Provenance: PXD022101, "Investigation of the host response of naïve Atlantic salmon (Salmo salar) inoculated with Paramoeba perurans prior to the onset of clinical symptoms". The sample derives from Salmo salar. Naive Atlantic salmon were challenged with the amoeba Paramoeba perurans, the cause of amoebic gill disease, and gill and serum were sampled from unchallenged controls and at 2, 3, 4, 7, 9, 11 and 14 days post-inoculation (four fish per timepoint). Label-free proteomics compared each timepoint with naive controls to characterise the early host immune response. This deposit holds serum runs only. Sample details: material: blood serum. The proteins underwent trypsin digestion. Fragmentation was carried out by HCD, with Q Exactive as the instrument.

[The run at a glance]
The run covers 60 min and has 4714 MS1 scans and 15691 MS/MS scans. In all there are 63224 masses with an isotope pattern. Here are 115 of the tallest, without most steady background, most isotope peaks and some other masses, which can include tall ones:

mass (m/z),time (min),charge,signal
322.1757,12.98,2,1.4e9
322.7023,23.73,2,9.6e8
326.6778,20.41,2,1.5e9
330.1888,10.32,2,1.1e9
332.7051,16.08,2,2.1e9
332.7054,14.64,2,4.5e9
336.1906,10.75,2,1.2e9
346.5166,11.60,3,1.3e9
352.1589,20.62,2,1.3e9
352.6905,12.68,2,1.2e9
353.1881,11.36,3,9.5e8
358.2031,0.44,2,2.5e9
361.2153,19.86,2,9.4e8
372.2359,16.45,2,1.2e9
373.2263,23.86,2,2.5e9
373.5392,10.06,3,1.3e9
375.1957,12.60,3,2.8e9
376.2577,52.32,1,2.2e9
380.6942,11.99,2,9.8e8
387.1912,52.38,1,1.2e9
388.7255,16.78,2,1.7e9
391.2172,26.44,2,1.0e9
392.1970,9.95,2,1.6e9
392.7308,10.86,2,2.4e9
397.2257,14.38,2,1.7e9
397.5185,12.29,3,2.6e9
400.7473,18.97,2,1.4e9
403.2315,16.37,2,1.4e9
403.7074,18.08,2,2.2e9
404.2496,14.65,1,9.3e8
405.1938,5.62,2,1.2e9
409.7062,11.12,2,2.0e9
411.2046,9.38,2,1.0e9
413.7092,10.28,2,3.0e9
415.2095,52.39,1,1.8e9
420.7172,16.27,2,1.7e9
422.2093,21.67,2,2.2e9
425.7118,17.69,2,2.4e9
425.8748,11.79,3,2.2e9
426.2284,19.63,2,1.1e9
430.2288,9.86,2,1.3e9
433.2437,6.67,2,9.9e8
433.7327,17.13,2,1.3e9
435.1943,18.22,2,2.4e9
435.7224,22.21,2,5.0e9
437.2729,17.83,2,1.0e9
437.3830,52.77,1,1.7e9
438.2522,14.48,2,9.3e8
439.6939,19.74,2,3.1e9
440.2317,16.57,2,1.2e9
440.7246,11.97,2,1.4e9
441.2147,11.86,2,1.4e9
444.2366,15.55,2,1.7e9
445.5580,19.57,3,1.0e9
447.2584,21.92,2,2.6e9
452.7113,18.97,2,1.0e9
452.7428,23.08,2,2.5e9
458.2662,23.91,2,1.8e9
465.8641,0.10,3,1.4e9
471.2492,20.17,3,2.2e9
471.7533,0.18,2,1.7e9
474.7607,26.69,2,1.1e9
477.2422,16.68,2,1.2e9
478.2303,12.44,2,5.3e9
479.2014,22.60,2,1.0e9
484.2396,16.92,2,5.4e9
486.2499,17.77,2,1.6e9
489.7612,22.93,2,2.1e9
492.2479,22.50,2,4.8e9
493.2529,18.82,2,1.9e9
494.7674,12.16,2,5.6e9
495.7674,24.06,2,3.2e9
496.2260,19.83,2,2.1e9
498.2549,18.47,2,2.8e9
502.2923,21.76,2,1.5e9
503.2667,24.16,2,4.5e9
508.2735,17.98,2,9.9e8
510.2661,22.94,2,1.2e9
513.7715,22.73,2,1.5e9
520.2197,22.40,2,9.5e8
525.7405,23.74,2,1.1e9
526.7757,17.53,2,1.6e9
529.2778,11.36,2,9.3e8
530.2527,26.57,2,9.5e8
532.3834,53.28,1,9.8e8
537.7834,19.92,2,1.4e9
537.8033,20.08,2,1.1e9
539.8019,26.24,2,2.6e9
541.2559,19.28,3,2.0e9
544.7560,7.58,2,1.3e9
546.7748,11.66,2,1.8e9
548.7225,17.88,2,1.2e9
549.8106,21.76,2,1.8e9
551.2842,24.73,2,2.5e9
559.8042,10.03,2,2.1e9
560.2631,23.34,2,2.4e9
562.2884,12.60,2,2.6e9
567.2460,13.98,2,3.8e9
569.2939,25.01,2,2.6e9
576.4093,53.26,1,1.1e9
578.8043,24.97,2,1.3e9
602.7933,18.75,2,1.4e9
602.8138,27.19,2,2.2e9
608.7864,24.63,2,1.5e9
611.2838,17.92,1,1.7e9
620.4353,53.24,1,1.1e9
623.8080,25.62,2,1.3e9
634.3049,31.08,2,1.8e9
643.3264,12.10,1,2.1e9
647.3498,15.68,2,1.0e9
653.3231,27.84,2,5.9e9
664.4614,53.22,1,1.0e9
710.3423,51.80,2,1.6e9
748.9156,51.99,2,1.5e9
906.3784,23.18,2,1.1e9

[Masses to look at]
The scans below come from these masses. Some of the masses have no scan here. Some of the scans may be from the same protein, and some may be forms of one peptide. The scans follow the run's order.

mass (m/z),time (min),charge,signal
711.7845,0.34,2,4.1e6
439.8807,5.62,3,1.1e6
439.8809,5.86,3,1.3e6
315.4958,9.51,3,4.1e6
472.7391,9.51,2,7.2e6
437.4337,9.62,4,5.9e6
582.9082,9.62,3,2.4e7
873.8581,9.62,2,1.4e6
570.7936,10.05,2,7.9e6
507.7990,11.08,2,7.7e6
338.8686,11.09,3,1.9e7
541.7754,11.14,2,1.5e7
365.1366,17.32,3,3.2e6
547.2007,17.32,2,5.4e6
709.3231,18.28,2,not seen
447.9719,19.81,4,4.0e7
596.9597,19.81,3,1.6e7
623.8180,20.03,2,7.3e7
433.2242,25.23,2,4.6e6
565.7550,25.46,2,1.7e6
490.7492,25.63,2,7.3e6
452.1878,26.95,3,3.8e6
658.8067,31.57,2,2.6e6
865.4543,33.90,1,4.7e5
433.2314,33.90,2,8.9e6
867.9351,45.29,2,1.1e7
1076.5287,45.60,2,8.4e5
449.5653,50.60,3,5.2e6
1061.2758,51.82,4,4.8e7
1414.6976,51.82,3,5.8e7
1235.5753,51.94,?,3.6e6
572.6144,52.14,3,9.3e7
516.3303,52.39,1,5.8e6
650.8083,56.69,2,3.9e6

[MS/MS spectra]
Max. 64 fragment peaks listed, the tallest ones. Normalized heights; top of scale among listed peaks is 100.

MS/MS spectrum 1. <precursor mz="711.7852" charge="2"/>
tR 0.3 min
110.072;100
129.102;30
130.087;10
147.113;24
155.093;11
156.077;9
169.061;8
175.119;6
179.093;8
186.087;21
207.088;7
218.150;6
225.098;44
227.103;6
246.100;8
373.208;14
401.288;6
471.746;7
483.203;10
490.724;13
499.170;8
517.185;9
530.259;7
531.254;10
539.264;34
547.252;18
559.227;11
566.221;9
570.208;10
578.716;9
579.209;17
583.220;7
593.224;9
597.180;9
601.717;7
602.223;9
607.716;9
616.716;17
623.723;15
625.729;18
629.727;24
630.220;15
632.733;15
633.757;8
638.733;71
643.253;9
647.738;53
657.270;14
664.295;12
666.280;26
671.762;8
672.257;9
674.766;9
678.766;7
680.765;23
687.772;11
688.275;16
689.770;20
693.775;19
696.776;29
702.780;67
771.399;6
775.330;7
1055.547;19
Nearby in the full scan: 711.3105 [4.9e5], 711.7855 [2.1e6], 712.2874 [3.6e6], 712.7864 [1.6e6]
Assignment: HSC[Carbamidomethyl]NTEPVSPEK with a calcium ion in place of two protons (+37.947 Da); the site is not settled (possible)
Protein: Alpha-2-HS-glycoprotein 1 (ahsg1, A0A1S3KKE9), if the peptide is right
Annotated peaks: y1 147.113, y3 373.208, y11 2+ 643.253, b2 225.098, b4 499.170, b11 2+ 638.733, y1-H2O 129.102, y1-NH3 130.087, b2-H2O 207.088, b11-H2O 2+ 629.727, b11-NH3 2+ 630.220, precursor-H2O 2+ 702.780, immonium H 110.072

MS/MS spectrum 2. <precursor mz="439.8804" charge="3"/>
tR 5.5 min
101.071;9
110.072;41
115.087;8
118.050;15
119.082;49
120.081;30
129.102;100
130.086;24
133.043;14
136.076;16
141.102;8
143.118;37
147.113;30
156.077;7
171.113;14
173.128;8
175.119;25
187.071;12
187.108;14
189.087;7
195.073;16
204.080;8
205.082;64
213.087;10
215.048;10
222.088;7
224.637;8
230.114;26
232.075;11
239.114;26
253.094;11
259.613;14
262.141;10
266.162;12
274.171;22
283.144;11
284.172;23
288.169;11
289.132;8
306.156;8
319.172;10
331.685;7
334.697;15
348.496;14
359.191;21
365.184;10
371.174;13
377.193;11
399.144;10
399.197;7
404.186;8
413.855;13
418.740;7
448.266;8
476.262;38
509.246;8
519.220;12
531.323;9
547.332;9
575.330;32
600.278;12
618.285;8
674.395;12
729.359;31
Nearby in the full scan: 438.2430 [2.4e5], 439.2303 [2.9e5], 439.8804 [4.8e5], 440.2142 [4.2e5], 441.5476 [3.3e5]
Assignment: TQAC[Carbamidomethyl]KPLC[Carbamidomethyl]PDK (confident)
Protein: Alpha-2-HS-glycoprotein 1 (ahsg1, A0A1S3KKE9)
Annotated peaks: y1 147.113, y2 262.141, y3 359.191, y4 519.220, y6 729.359, y6 2+ 365.184, y8 2+ 509.246, b2 230.114, y1-H2O 129.102, y1-NH3 130.086, y10-NH3 2+ 600.278, b2-NH3 213.087, b3-H2O 283.144, immonium Q 101.071, immonium C(cam) 133.043

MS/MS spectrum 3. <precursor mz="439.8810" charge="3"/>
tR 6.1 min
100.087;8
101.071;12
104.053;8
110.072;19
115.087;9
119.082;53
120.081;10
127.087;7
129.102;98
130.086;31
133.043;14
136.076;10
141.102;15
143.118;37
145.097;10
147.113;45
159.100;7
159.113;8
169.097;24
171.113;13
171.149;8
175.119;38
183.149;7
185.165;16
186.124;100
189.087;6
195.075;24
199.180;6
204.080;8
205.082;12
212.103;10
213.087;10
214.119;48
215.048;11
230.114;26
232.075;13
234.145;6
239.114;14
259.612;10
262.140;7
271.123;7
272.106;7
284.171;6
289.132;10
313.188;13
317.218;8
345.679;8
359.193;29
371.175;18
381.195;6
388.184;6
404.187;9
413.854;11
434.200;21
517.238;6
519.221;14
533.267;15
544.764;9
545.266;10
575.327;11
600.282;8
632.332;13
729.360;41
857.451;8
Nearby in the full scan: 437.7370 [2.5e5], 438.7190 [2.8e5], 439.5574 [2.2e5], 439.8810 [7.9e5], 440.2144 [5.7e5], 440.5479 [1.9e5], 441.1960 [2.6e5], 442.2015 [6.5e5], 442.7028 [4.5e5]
Same precursor as scan 2. Recurring here: that scan's b2, y1, y2, y3, y4 and y6.
Assignment: TQAC[Carbamidomethyl]KPLC[Carbamidomethyl]PDK (confident)
Protein: Alpha-2-HS-glycoprotein 1 (ahsg1, A0A1S3KKE9)
Annotated peaks: y1 147.113, y2 262.140, y3 359.193, y4 519.221, y6 729.360, y7 857.451, y9 2+ 544.764, b2 230.114, y1-H2O 129.102, y1-NH3 130.086, y10-NH3 2+ 600.282, b2-H2O 212.103, b2-NH3 213.087, int PLC[Carbamidomethyl] 371.175, immonium Q 101.071, immonium C(cam) 133.043, y9 2+ M+1 545.266

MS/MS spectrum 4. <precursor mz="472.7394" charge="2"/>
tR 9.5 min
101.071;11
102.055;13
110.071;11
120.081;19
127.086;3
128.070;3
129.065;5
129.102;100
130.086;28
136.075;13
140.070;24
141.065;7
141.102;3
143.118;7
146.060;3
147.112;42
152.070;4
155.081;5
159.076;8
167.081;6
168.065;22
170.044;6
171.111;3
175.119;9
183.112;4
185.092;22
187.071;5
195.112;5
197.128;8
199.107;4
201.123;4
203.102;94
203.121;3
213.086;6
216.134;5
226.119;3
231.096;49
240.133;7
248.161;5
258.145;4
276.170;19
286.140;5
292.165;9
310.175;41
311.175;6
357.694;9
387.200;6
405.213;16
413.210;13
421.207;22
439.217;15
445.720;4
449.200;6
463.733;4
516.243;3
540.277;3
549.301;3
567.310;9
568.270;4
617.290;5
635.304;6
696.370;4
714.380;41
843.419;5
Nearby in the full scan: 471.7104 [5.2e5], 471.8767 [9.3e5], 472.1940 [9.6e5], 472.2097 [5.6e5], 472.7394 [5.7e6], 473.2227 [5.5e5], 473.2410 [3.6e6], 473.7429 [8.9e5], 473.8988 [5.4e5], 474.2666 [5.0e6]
Assignment: TEFKEYK (confident)
Protein: Apolipoprotein A-I (APOA1, B5XBH3)
Annotated peaks: y1 147.112, y2 310.175, y3 439.217, y4 567.310, y5 714.380, y5 2+ 357.694, y6 843.419, b2 231.096, b5 635.304, y1-H2O 129.102, y1-NH3 130.086, y2-H2O 292.165, y3-H2O 421.207, y4-H2O 549.301, y5-H2O 696.370, y6-H2O 2+ 413.210, b2-H2O 213.086, b5-H2O 617.290, a2 203.102, precursor-H2O 2+ 463.733, int KE-H2O 240.133, int KE 258.145, int FK 276.170, int EFK-H2O 387.200, int EFK 405.213, immonium E 102.055, immonium F 120.081, immonium Y 136.075

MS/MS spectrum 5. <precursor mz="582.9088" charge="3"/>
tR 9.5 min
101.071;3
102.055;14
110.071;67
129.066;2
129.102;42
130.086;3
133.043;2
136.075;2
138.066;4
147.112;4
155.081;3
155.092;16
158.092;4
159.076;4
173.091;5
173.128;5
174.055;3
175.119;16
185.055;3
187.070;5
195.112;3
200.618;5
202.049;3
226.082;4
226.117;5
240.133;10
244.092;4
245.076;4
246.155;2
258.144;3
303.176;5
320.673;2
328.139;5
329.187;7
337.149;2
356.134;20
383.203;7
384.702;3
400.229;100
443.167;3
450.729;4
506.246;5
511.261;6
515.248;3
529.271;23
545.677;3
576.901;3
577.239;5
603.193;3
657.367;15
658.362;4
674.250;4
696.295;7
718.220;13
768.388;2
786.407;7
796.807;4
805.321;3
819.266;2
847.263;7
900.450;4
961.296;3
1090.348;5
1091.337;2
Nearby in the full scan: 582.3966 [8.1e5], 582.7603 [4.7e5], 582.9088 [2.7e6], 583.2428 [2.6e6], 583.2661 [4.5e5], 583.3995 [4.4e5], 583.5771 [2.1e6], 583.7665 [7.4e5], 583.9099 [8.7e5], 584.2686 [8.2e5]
Assignment: HW[Dioxidation]SC[Carbamidomethyl]DENEKEPGAR (probable)
Protein: Alpha-2-HS-glycoprotein 1 (ahsg1, A0A1S3KKE9)
Annotated peaks: y1 175.119, y2 246.155, y3 303.176, y4 400.229, y4 2+ 200.618, y5 529.271, y6 657.367, y6 2+ 329.187, y7 786.407, y8 900.450, y8 2+ 450.729, y9 2+ 515.248, y12 2+ 696.295, y13 2+ 805.321, b2 356.134, b3 443.167, b4 603.193, b5 718.220, b6 847.263, b7 961.296, b8 1090.348, b8 2+ 545.677, b10 2+ 674.250, y1-NH3 158.092, y4-NH3 383.203, y5-H2O 511.261, y6-NH3 2+ 320.673, y7-H2O 768.388, y7-H2O 2+ 384.702, y9-H2O 2+ 506.246, y13-NH3 2+ 796.807, a2 328.139, a6 819.266, precursor-H2O 3+ 576.901, precursor-NH3 3+ 577.239, int GA-CO 101.071, int GA 129.066, int PG 155.081, int EN-H2O 226.082, int PGA 226.117, int EK-H2O 240.133, int EN 244.092, int DE 245.076, int EK 258.144, immonium E 102.055, immonium H 110.071, immonium C(cam) 133.043

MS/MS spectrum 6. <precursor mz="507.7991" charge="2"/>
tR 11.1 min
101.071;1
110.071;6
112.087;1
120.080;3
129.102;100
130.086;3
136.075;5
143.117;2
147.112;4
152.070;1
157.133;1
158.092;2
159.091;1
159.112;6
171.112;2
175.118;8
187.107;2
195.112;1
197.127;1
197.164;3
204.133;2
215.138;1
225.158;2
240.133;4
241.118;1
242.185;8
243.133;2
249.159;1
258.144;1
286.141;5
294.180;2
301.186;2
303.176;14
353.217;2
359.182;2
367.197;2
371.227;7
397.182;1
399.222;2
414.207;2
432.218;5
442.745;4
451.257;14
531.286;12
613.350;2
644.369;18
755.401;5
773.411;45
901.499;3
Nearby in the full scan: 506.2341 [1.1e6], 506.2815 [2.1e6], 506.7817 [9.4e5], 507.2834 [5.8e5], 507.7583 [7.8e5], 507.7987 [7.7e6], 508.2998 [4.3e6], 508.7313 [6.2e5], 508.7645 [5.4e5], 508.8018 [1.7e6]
Assignment: IKEIVEQR (confident)
Protein: Apolipoprotein A-I (APOA1, B5XBH3)
Annotated peaks: y1 175.118, y2 303.176, y3 432.218, y4 531.286, y5 644.369, y6 773.411, y7 901.499, y7 2+ 451.257, b2 242.185, b3 371.227, y1-NH3 158.092, y3-H2O 414.207, y6-H2O 755.401, y7-NH3 2+ 442.745, b2-NH3 225.158, b3-H2O 353.217, int EI-CO 215.138, int KE-H2O 240.133, int EI 243.133, int KE 258.144, immonium Q 101.071, immonium R-NH3 112.087

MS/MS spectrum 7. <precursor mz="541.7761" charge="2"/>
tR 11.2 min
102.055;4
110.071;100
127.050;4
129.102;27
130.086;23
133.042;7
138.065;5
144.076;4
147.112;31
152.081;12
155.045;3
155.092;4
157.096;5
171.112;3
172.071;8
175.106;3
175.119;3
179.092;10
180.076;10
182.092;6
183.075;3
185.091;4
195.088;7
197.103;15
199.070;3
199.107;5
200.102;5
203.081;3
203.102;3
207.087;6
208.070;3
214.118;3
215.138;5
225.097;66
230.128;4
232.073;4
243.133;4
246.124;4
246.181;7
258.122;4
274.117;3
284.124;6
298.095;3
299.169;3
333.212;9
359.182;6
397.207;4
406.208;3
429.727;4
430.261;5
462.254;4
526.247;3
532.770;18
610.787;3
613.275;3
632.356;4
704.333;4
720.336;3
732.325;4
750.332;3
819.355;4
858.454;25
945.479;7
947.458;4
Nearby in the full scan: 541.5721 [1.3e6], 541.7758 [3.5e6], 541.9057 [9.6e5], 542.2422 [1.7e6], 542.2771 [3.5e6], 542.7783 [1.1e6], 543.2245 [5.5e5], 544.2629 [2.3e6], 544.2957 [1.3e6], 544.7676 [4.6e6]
Assignment: HSPEGLESVK (confident)
Protein: Alpha-2-HS-glycoprotein 1 (ahsg1, A0A1S3KKE9)
Annotated peaks: y1 147.112, y2 246.181, y3 333.212, y4 462.254, y6 632.356, y8 858.454, y8 2+ 429.727, y9 945.479, b2 225.097, b7 750.332, y1-H2O 129.102, y1-NH3 130.086, b2-H2O 207.087, b7-H2O 732.325, b8-H2O 819.355, a2 197.103, precursor-H2O 2+ 532.770, int SP-CO 157.096, int GL 171.112, int SP 185.091, int LE-CO 215.138, int LE 243.133, int PEG 284.124, int PEGL 397.207, int PEGLE 526.247, int PEGLES 613.275, immonium E 102.055, immonium H 110.071

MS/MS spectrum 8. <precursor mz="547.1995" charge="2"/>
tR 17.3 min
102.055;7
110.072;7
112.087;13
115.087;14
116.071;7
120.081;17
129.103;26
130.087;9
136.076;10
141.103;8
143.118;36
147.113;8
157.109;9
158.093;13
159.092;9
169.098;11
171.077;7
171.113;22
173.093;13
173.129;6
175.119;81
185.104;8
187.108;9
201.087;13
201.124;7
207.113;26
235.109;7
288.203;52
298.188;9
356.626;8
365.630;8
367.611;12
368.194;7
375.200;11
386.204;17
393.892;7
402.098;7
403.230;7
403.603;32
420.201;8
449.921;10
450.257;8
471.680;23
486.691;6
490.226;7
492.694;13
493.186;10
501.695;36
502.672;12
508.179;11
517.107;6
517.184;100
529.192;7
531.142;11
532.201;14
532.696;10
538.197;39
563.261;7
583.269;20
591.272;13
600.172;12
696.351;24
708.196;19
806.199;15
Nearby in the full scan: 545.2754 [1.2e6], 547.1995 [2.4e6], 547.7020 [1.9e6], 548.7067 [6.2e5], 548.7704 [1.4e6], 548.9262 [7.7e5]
Assignment: SFEEC[Carbamidomethyl]DIR plus a calcium ion in place of two protons (+37.947 Da), site not determined (probable)
Protein: Alpha-2-HS-glycoprotein 1 (ahsg1, A0A1S3KKE9)
Annotated peaks: y1 175.119, y2 288.203, y3 403.230, y4 563.261, b2 235.109, b3 402.098, b4 531.142, b6 806.199, y1-H2O 157.109, y1-NH3 158.093, y3-NH3 386.204, a2 207.113, precursor-H2O 2+ 538.197, immonium E 102.055, immonium R-NH3 112.087, immonium F 120.081

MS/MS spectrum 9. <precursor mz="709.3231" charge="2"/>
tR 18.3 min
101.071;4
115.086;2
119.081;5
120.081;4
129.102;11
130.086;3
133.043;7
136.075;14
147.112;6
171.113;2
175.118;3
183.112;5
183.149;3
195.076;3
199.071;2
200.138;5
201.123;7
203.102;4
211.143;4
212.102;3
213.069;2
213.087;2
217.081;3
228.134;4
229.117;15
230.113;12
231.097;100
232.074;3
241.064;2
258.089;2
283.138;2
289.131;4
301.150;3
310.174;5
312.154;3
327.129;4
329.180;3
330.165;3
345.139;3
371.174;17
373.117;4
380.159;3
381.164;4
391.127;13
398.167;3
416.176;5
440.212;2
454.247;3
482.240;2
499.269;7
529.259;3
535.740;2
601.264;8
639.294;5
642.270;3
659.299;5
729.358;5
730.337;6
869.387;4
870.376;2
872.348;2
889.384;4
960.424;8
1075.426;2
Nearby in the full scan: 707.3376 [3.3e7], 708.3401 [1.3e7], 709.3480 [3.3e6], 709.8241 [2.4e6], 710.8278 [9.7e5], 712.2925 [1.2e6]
Assignment: IDTQAC[Carbamidomethyl]KPLC[Carbamidomethyl]PD (confident)
Protein: Alpha-2-HS-glycoprotein 1 (ahsg1, A0A1S3KKE9)
Annotated peaks: y2 231.097, y3 391.127, y5 601.264, y6 729.358, y7 889.384, y8 960.424, b2 229.117, b3 330.165, b5 529.259, y2-H2O 213.087, y3-H2O 373.117, y9-H2O 2+ 535.740, b3-H2O 312.154, b4-H2O 440.212, a2 201.123, int PL-CO 183.149, int DT-H2O 199.071, int PL 211.143, int TQ-H2O 212.102, int DT 217.081, int TQ 230.113, int AC[Carbamidomethyl] 232.074, int C[Carbamidomethyl]P 258.089, int TQA-H2O 283.138, int C[Carbamidomethyl]K 289.131, int TQA 301.150, int DTQ-H2O 327.129, int DTQ 345.139, int PLC[Carbamidomethyl] 371.174, int DTQA 416.176, int C[Carbamidomethyl]KPL 499.269, immonium Q 101.071, immonium C(cam) 133.043

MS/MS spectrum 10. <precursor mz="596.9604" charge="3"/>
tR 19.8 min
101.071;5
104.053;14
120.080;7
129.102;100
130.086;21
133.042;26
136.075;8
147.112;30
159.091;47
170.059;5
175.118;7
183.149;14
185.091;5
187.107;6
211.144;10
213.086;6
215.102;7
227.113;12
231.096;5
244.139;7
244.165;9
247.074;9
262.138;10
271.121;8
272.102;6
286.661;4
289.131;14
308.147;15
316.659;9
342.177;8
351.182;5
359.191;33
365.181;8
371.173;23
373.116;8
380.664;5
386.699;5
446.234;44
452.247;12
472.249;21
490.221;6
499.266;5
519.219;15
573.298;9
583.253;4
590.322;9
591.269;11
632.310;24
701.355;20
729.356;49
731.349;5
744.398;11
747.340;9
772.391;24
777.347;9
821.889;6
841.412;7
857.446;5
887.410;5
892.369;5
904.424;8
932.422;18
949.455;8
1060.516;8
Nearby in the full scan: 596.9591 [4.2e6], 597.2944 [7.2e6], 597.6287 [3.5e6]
Compared with scan 3, this peptide measures about 471.24 Da heavier. Shared peaks include scan 3's y1, y2, y3, y4, y6 and y7. Shifted by that mass: that scan's b2 to 701.355 (b6 here).
Assignment: SRIDTQAC[Carbamidomethyl]KPLC[Carbamidomethyl]PDK (confident)
Protein: Alpha-2-HS-glycoprotein 1 (ahsg1, A0A1S3KKE9)
Annotated peaks: y1 147.112, y2 262.138, y3 359.191, y4 519.219, y5 632.310, y5 2+ 316.659, y6 729.356, y6 2+ 365.181, y7 857.446, b2 244.139, b4 472.249, b5 573.298, b6 701.355, b6 2+ 351.182, b7 772.391, b7 2+ 386.699, b8 932.422, b9 1060.516, b14 2+ 821.889, y1-H2O 129.102, y1-NH3 130.086, b2-NH3 227.113, b6-H2O 2+ 342.177, a7 744.398, a8 904.424, int PL-CO 183.149, int PD-CO 185.091, int PL 211.144, int PD 213.086, int C[Carbamidomethyl]K 289.131, int PLC[Carbamidomethyl] 371.173, int C[Carbamidomethyl]PD 373.116, int C[Carbamidomethyl]KPL 499.266, int PLC[Carbamidomethyl]PD 583.253, immonium Q 101.071, immonium C(cam) 133.042

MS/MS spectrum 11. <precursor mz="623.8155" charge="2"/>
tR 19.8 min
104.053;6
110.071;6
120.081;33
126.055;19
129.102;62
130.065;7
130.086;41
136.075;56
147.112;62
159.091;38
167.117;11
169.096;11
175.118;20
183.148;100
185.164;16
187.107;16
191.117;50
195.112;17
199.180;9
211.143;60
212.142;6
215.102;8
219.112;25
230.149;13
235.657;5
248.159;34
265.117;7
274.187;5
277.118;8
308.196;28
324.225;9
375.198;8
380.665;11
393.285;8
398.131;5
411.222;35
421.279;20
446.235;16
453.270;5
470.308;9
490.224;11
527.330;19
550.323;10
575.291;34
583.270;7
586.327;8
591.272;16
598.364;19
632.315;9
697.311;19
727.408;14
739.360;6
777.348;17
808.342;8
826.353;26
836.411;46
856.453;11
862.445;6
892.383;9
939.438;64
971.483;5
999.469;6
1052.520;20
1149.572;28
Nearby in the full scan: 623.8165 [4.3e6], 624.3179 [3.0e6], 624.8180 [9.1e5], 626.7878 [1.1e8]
Assignment: unassigned

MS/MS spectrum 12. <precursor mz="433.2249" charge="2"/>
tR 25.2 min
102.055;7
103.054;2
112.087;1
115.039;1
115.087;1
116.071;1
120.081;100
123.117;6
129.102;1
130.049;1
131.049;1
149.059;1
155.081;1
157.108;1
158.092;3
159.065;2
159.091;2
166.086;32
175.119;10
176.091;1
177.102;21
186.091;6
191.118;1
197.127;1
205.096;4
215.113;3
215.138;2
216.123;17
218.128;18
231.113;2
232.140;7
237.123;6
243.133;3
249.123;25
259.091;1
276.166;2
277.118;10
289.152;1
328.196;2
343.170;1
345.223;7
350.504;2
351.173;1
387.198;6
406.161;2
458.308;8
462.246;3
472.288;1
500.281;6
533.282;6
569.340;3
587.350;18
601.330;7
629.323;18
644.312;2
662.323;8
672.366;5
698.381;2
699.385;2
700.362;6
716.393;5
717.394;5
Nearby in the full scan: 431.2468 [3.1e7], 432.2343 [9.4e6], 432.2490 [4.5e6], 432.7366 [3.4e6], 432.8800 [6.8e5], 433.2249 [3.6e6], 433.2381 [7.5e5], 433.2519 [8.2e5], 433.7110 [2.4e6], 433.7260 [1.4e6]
Assignment: RTELEAF (probable)
Protein: Apolipoprotein A-I (APOA1, B5XBH3)
Annotated peaks: y1 166.086, y2 237.123, b3 387.198, b4 500.281, b5 629.323, b6 700.362, a4 472.288, a5 601.330, a6 672.366, int EL-CO 215.138, int EL 243.133, immonium E 102.055, immonium R-NH3 112.087, immonium F 120.081

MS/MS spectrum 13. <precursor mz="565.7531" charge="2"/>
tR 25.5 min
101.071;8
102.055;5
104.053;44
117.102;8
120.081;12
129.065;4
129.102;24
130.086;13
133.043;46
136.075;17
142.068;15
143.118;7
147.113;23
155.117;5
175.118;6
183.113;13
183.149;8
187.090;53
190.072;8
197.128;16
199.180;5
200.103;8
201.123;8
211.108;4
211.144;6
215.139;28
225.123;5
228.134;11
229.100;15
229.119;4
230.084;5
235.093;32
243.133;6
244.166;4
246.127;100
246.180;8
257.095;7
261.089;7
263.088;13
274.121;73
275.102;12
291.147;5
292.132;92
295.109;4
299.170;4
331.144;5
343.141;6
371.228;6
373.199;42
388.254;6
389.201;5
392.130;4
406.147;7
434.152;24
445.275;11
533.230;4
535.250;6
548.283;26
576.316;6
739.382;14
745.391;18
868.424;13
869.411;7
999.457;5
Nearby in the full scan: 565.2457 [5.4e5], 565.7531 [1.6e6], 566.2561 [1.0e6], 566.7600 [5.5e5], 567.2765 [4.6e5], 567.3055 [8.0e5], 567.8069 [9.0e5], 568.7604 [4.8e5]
Assignment: MMEYMAQVK (confident)
Protein: Apolipoprotein A-I (APOA1, B5XBH3)
Annotated peaks: y1 147.113, y2 246.180, y4 445.275, y5 576.316, y6 739.382, y7 868.424, y8 999.457, b2 263.088, b3 392.130, y1-H2O 129.102, y1-NH3 130.086, a2 235.093, int AQV 299.170, int MAQ 331.144, immonium Q 101.071, immonium E 102.055, immonium M 104.053, immonium Y 136.075

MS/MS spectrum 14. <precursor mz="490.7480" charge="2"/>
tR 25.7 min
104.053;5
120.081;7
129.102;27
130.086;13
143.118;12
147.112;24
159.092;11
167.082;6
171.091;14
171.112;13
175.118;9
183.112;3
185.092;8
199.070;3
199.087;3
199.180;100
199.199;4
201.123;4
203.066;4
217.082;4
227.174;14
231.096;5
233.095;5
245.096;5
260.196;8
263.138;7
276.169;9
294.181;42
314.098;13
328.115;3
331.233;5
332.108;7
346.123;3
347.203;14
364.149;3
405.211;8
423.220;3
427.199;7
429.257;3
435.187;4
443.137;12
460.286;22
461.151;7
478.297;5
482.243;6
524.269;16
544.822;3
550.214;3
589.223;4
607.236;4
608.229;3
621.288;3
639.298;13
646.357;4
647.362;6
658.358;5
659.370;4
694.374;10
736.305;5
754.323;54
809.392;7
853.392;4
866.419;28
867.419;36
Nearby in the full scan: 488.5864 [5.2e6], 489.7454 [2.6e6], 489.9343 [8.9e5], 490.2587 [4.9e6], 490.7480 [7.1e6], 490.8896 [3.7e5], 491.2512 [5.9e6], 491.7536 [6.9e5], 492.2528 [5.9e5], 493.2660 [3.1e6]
Assignment: LLDDTEFK (confident)
Protein: Apolipoprotein A-I (APOA1, B5XBH3)
Annotated peaks: y1 147.112, y2 294.181, y3 423.220, y4 524.269, y5 639.298, y6 754.323, y7 867.419, b2 227.174, y1-H2O 129.102, y1-NH3 130.086, y2-H2O 276.169, y3-H2O 405.211, y5-H2O 621.288, y6-H2O 736.305, a2 199.180, precursor-NH3 2+ 482.243, int DT-H2O 199.070, int DT 217.082, int TE 231.096, int DDT-H2O 314.098, int DTE-H2O 328.115, int DDT 332.108, int DTE 346.123, int DDTE 461.151, immonium F 120.081

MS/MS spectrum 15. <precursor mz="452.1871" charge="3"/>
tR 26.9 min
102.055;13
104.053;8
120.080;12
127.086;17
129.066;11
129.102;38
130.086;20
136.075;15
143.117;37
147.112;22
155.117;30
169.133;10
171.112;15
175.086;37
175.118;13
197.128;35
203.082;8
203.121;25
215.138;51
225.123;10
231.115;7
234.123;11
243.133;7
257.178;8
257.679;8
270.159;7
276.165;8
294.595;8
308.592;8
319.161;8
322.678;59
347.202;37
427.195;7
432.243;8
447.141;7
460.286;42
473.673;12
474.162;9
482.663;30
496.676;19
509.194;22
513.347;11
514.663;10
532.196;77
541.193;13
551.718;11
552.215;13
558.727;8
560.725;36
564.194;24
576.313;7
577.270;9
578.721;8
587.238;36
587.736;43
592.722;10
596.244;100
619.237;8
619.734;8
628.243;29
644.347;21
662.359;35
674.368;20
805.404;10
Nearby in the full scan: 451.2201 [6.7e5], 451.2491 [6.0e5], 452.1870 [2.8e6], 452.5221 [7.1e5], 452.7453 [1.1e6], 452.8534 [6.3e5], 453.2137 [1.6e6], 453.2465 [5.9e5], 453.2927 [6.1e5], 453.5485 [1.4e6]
Assignment: VAM[Oxidation]MEYMAQVK plus a calcium ion in place of two protons (+37.947 Da), site not determined (unlikely); alternatively VAMM[Oxidation]EYMAQVK and a calcium ion in place of two protons (+37.947 Da), position not fixed by the fragments (unlikely)
The fragments leave the site open.
Protein: Apolipoprotein A-I (APOA1, B5XBH3), if the peptide is right
Annotated peaks for the first candidate: y1 147.112, y5 576.313, y9 2+ 592.722, y10 2+ 628.243, b2 171.112, y1-H2O 129.102, y1-NH3 130.086, y9-CH4SO 2+ 560.725, y10-CH4SO 2+ 596.244, y10-H2O 2+ 619.237, y10-NH3 2+ 619.734, a2 143.117, immonium M 104.053, immonium Y 136.075

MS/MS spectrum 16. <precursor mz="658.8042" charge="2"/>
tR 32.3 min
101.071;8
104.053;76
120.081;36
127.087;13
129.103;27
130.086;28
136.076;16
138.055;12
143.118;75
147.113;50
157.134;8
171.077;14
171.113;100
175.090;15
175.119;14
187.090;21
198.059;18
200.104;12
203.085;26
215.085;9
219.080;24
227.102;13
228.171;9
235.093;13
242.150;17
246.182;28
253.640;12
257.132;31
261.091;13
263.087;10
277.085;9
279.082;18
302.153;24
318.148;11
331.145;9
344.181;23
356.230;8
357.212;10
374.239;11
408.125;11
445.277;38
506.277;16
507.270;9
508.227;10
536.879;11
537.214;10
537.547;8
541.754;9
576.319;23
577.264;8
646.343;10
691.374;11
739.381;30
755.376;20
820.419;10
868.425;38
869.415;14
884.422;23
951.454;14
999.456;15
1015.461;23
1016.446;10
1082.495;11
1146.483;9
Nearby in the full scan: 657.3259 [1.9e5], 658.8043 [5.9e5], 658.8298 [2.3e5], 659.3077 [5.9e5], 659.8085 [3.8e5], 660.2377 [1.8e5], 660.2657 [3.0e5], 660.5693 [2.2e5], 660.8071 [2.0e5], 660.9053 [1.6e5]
Against scan 13, this peptide measures about 186.10 Da heavier. Shared peaks include scan 13's y1, y2, y4, y5, y6 and y7.
Assignment: VAMM[Oxidation]EYMAQVK (probable); alternatively VAM[Oxidation]MEYMAQVK (unlikely)
The fragments leave the site open.
Protein: Apolipoprotein A-I (APOA1, B5XBH3)
Annotated peaks for the first candidate: y1 147.113, y2 246.182, y3 374.239, y4 445.277, y5 576.319, y6 739.381, y7 868.425, y8 1015.461, y8 2+ 508.227, b2 171.113, b3 302.153, y1-H2O 129.103, y1-NH3 130.086, y2-H2O 228.171, y3-H2O 356.230, y3-NH3 357.212, y9-CH4SO 1082.495, a2 143.118, int AM-CO 175.090, int AQ 200.104, int AM 203.085, int M[Oxidation]E 277.085, int MM[Oxidation] 279.082, int MAQ 331.145, int MM[Oxidation]E 408.125, immonium Q 101.071, immonium M 104.053, immonium Y 136.076

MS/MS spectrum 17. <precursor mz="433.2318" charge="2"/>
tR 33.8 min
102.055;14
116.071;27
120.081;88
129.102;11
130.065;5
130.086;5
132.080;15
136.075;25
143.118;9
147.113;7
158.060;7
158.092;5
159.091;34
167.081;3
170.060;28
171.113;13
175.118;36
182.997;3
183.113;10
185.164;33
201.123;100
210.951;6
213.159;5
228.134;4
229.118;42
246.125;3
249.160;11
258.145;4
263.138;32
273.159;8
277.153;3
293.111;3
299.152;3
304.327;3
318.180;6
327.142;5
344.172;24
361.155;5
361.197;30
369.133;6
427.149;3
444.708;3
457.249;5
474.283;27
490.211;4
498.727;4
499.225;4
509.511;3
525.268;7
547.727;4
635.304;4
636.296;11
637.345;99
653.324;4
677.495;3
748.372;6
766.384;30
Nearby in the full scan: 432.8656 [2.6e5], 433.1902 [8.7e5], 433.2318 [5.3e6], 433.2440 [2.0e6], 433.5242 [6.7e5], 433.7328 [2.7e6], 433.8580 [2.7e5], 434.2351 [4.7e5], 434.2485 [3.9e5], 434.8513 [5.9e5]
Assignment: VEYRGNK (probable)
Protein: B-cell receptor CD22 (LOC106566765, A0A1S3LIE2)
Annotated peaks: y1 147.113, y3 318.180, y4 474.283, y5 637.345, y6 766.384, b2 229.118, y1-H2O 129.102, y1-NH3 130.086, y4-NH3 457.249, y6-H2O 748.372, a2 201.123, immonium E 102.055, immonium Y 136.075

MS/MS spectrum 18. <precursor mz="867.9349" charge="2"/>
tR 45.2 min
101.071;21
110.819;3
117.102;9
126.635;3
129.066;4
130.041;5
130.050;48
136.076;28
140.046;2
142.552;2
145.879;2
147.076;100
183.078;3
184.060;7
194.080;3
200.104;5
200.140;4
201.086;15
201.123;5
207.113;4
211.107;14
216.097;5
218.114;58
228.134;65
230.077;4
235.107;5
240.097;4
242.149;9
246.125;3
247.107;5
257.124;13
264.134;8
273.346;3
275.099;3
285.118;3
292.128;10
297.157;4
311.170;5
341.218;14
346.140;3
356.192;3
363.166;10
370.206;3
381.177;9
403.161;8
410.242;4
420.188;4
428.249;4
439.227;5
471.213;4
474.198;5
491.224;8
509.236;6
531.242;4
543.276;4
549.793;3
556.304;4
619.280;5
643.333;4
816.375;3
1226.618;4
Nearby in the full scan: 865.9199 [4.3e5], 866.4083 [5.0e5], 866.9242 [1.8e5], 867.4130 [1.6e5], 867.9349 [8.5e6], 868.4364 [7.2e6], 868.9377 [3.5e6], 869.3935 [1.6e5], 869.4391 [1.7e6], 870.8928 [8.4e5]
Assignment: VQLSQSLDNLQQYAQ (confident)
Protein: Apolipoprotein A-I (APOA1, B5XBH3)
Annotated peaks: y1 147.076, y2 218.114, y3 381.177, y4 509.236, b2 228.134, b3 341.218, b4 428.249, b5 556.304, y1-H2O 129.066, y1-NH3 130.050, y2-H2O 200.104, y2-NH3 201.086, y3-H2O 363.166, y4-H2O 491.224, b2-NH3 211.107, b4-H2O 410.242, a2 200.140, int LS 201.123, int YA-CO 207.113, int SQ 216.097, int DN 230.077, int YA 235.107, int QL 242.149, int QQ 257.124, int QY-CO 264.134, int QY 292.128, int NLQ 356.192, int LQQ 370.206, int QQY 420.188, immonium Q 101.071, immonium Y 136.076

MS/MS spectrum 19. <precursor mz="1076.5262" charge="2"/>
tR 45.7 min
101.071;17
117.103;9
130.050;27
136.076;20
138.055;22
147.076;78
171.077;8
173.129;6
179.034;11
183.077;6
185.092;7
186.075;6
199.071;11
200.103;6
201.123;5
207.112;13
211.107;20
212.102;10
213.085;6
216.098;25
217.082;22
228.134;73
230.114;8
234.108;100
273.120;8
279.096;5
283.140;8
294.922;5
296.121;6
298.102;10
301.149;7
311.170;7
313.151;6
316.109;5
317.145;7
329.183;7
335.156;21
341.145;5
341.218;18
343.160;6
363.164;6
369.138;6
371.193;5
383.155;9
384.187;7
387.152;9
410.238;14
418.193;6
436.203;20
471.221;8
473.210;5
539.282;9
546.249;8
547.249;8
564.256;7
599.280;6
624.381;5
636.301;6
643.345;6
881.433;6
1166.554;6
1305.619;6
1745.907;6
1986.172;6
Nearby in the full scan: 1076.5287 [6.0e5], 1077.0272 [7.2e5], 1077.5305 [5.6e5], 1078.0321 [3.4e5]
Relative to scan 18, the neutral mass is about 417.18 Da heavier. Shared peaks include scan 18's b2, b3 and y1.
Assignment: VQLSQSLDNLQQYAQTTSQ (probable)
Protein: Apolipoprotein A-I (APOA1, B5XBH3)
Annotated peaks: y1 147.076, y2 234.108, y3 335.156, y4 436.203, b2 228.134, b3 341.218, b6 643.345, y1-NH3 130.050, y2-H2O 216.098, y2-NH3 217.082, y3-H2O 317.145, y4-H2O 418.193, y5-H2O 546.249, b2-NH3 211.107, b4-H2O 410.238, b5-NH3 539.282, int LS-CO 173.129, int AQ 200.103, int LS 201.123, int QT-H2O 212.102, int QT 230.114, int AQT-H2O 283.140, int AQT 301.149, int QLS-H2O 311.170, int QLS 329.183, int LDN 343.160, int QYA 363.164, int DNLQ 471.221, immonium Q 101.071, immonium Y 136.076

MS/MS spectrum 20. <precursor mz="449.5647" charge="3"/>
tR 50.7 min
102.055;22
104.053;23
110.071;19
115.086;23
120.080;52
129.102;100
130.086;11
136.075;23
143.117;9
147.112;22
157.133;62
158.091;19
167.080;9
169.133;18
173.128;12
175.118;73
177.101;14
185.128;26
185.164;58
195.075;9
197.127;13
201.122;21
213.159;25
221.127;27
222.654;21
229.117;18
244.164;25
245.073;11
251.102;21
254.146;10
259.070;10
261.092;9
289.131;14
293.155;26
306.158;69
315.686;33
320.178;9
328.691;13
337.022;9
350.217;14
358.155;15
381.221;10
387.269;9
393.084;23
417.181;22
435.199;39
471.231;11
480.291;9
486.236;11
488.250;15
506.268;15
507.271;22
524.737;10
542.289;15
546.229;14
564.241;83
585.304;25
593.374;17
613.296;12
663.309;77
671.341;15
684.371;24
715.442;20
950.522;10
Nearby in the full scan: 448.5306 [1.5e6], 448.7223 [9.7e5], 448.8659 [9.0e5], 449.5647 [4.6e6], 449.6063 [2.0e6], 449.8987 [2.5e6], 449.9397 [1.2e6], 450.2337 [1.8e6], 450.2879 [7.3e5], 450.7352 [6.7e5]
Assignment: VKMEPVVEEMR (confident)
Protein: Apolipoprotein A-I (APOA1, B5XBH3)
Annotated peaks: y1 175.118, y2 306.158, y3 435.199, y4 564.241, y5 663.309, b4 488.250, b5 585.304, b5 2+ 293.155, b6 684.371, y1-NH3 158.091, y2-NH3 289.131, y4-H2O 546.229, int KMEP 486.236, immonium E 102.055, immonium M 104.053

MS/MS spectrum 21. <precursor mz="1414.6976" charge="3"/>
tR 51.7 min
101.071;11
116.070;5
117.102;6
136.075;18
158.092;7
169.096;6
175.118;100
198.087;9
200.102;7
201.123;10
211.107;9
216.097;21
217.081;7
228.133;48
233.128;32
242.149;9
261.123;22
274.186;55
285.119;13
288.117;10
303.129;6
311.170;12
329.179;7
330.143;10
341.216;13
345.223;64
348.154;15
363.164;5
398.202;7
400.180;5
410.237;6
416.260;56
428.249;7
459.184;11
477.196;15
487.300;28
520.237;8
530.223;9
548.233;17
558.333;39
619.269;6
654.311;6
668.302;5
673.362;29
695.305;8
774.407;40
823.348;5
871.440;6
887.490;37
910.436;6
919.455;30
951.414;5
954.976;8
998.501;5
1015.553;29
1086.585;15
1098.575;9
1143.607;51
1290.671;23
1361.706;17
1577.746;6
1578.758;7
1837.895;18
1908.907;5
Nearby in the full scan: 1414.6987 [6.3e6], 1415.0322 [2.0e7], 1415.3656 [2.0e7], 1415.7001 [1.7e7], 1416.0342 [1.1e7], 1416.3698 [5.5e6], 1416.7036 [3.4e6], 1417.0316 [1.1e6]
Relative to scan 18, the neutral mass is about 2507.22 Da heavier. The peaks in common include that scan's b2, b3 and b4.
Assignment: VQLSQSLDNLQQYAQTTSQSLAPYSEAFGAQLTDAAAAVR (confident)
Protein: Apolipoprotein A-I (APOA1, B5XBH3)
Annotated peaks: y1 175.118, y2 274.186, y3 345.223, y4 416.260, y5 487.300, y6 558.333, y7 673.362, y8 774.407, y9 887.490, y10 1015.553, y11 1086.585, y12 1143.607, y13 1290.671, y14 1361.706, y18 1837.895, y18 2+ 919.455, y19 2+ 954.976, b2 228.133, b3 341.216, b4 428.249, b8 871.440, b10 1098.575, y1-NH3 158.092, b2-NH3 211.107, b4-H2O 410.237, int AP 169.096, int SQ-H2O 198.087, int AQ 200.102, int LS 201.123, int SQ 216.097, int SE 217.081, int PY-CO 233.128, int QL 242.149, int PY 261.123, int SQS-H2O 285.119, int SEA 288.117, int SQS 303.129, int QLS-H2O 311.170, int QLS 329.179, int PYS-H2O 330.143, int PYS 348.154, int QYA 363.164, int PYSE 477.196, int PYSEA 548.233, int PYSEAF 695.305, immonium Q 101.071, immonium Y 136.075

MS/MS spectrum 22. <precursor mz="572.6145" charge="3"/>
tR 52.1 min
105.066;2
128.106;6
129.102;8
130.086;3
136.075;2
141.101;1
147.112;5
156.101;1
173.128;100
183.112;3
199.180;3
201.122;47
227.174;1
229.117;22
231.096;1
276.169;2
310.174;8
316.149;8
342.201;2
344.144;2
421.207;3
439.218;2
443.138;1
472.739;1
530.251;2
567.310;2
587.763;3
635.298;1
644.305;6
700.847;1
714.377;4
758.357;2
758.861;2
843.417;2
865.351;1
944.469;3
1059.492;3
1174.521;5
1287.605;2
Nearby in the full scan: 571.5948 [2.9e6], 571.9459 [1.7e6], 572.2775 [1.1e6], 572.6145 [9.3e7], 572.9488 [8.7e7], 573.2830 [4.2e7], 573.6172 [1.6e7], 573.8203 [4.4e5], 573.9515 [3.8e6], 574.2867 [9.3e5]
Against scan 4, this peptide measures about 771.36 Da heavier. The peaks in common include scan 4's y1, y2, y3, y4, y5 and y6.
Assignment: SIDLLDDTEFKEYK (confident)
Protein: Apolipoprotein A-I (APOA1, B5XBH3)
Annotated peaks: y1 147.112, y2 310.174, y3 439.218, y4 567.310, y5 714.377, y6 843.417, y7 944.469, y7 2+ 472.739, y8 1059.492, y8 2+ 530.251, y9 1174.521, y9 2+ 587.763, y10 1287.605, y10 2+ 644.305, y11 2+ 700.847, y12 2+ 758.357, b2 201.122, b3 316.149, y1-H2O 129.102, y1-NH3 130.086, y3-H2O 421.207, y10-H2O 2+ 635.298, b2-H2O 183.112, a2 173.128, int LL-CO 199.180, int LL 227.174, int ID 229.117, int TE 231.096, int FK 276.169, int IDL 342.201, int LDD 344.144, immonium Y 136.075, y12 2+ M+1 758.861

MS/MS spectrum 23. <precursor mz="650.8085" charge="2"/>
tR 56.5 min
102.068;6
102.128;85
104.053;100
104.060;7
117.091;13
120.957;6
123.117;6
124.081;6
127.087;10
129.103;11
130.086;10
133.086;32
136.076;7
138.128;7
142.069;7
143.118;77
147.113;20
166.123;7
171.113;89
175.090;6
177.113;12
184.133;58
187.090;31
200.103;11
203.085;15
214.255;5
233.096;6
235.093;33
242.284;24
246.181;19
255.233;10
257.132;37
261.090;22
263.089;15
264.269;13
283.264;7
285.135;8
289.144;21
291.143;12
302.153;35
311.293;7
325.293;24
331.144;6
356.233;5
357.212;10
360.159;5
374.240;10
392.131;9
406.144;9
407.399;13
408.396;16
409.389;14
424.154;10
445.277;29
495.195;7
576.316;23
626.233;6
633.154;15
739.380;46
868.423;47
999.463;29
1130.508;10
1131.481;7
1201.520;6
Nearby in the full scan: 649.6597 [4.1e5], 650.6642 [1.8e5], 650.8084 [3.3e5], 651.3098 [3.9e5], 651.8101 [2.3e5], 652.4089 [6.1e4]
Compared with scan 16, the neutral mass is about 15.99 Da lighter. The peaks in common include scan 16's b3, y1, y2, y3, y4, y5, y6 and y7. Shifted by that mass: scan 16's y8 to 999.463.
Assignment: VAMMEYMAQVK (confident)
Protein: Apolipoprotein A-I (APOA1, B5XBH3)
Annotated peaks: y1 147.113, y2 246.181, y3 374.240, y4 445.277, y5 576.316, y6 739.380, y7 868.423, y8 999.463, y9 1130.508, b2 171.113, b3 302.153, y1-H2O 129.103, y1-NH3 130.086, y3-NH3 357.212, a2 143.118, int AM-CO 175.090, int AQ 200.103, int AM 203.085, int ME-CO 233.096, int MM-CO 235.093, int ME 261.090, int MM 263.089, int MAQ 331.144, int MME 392.131, int MEY-H2O 406.144, int MEY 424.154, immonium M 104.053, immonium Y 136.076

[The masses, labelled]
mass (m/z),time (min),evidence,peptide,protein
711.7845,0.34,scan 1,HSC[Carbamidomethyl]NTEPVSPEK + a calcium ion in place of two protons (+37.947 Da) (site open) (only a guess),"ahsg1, if the peptide is right"
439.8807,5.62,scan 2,TQAC[Carbamidomethyl]KPLC[Carbamidomethyl]PDK,ahsg1
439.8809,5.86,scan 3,TQAC[Carbamidomethyl]KPLC[Carbamidomethyl]PDK,ahsg1
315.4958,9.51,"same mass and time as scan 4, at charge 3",TEFKEYK,APOA1
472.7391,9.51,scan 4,TEFKEYK,APOA1
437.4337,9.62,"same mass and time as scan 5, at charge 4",HW[Dioxidation]SC[Carbamidomethyl]DENEKEPGAR,ahsg1
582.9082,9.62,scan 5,HW[Dioxidation]SC[Carbamidomethyl]DENEKEPGAR,ahsg1
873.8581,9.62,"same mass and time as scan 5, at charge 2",HW[Dioxidation]SC[Carbamidomethyl]DENEKEPGAR,ahsg1
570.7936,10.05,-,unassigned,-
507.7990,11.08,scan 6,IKEIVEQR,APOA1
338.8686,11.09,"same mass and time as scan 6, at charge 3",IKEIVEQR,APOA1
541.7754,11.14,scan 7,HSPEGLESVK,ahsg1
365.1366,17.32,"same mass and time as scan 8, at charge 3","SFEEC[Carbamidomethyl]DIR and a calcium ion in place of two protons (+37.947 Da), position not fixed by the fragments",ahsg1
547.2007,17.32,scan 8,"SFEEC[Carbamidomethyl]DIR, carrying a calcium ion in place of two protons (+37.947 Da) at an undetermined site",ahsg1
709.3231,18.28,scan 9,IDTQAC[Carbamidomethyl]KPLC[Carbamidomethyl]PD,ahsg1
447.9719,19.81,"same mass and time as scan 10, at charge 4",SRIDTQAC[Carbamidomethyl]KPLC[Carbamidomethyl]PDK,ahsg1
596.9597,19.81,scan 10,SRIDTQAC[Carbamidomethyl]KPLC[Carbamidomethyl]PDK,ahsg1
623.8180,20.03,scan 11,unassigned,-
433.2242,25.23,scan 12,RTELEAF,APOA1
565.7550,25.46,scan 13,MMEYMAQVK,APOA1
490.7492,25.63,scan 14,LLDDTEFK,APOA1
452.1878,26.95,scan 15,VAM[Oxidation]MEYMAQVK with a calcium ion in place of two protons (+37.947 Da); the site is not settled (only a guess),"APOA1, if the peptide is right"
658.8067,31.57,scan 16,VAMM[Oxidation]EYMAQVK (site uncertain),APOA1
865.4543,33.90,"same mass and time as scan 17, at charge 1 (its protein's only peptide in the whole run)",VEYRGNK,B-cell receptor CD22 (A0A1S3LIE2) (rests on one peptide)
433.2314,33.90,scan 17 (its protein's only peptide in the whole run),VEYRGNK,B-cell receptor CD22 (A0A1S3LIE2) (rests on one peptide)
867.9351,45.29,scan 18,VQLSQSLDNLQQYAQ,APOA1
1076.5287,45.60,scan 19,VQLSQSLDNLQQYAQTTSQ,APOA1
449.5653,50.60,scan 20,VKMEPVVEEMR,APOA1
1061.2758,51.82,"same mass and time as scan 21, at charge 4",VQLSQSLDNLQQYAQTTSQSLAPYSEAFGAQLTDAAAAVR,APOA1
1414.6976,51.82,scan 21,VQLSQSLDNLQQYAQTTSQSLAPYSEAFGAQLTDAAAAVR,APOA1
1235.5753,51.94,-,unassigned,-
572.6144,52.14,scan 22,SIDLLDDTEFKEYK,APOA1
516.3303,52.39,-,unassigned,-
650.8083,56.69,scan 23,VAMMEYMAQVK,APOA1

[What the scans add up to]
- Scans 2, 3, 5, 7, 8, 9 and 10: 6 peptides of Alpha-2-HS-glycoprotein 1 (ahsg1, A0A1S3KKE9). These scans cover residues 33-46, 99-106, 159-168 and 219-233 of its 397 residues. Scan 1 may belong here too.
- Scans 4, 6, 12, 13, 14, 16, 18, 19, 20, 21, 22 and 23: 11 peptides of Apolipoprotein A-I (APOA1, B5XBH3). These scans cover residues 34-44, 50-103, 143-157 and 159-169 of its 262 residues. Scan 15 may belong here too.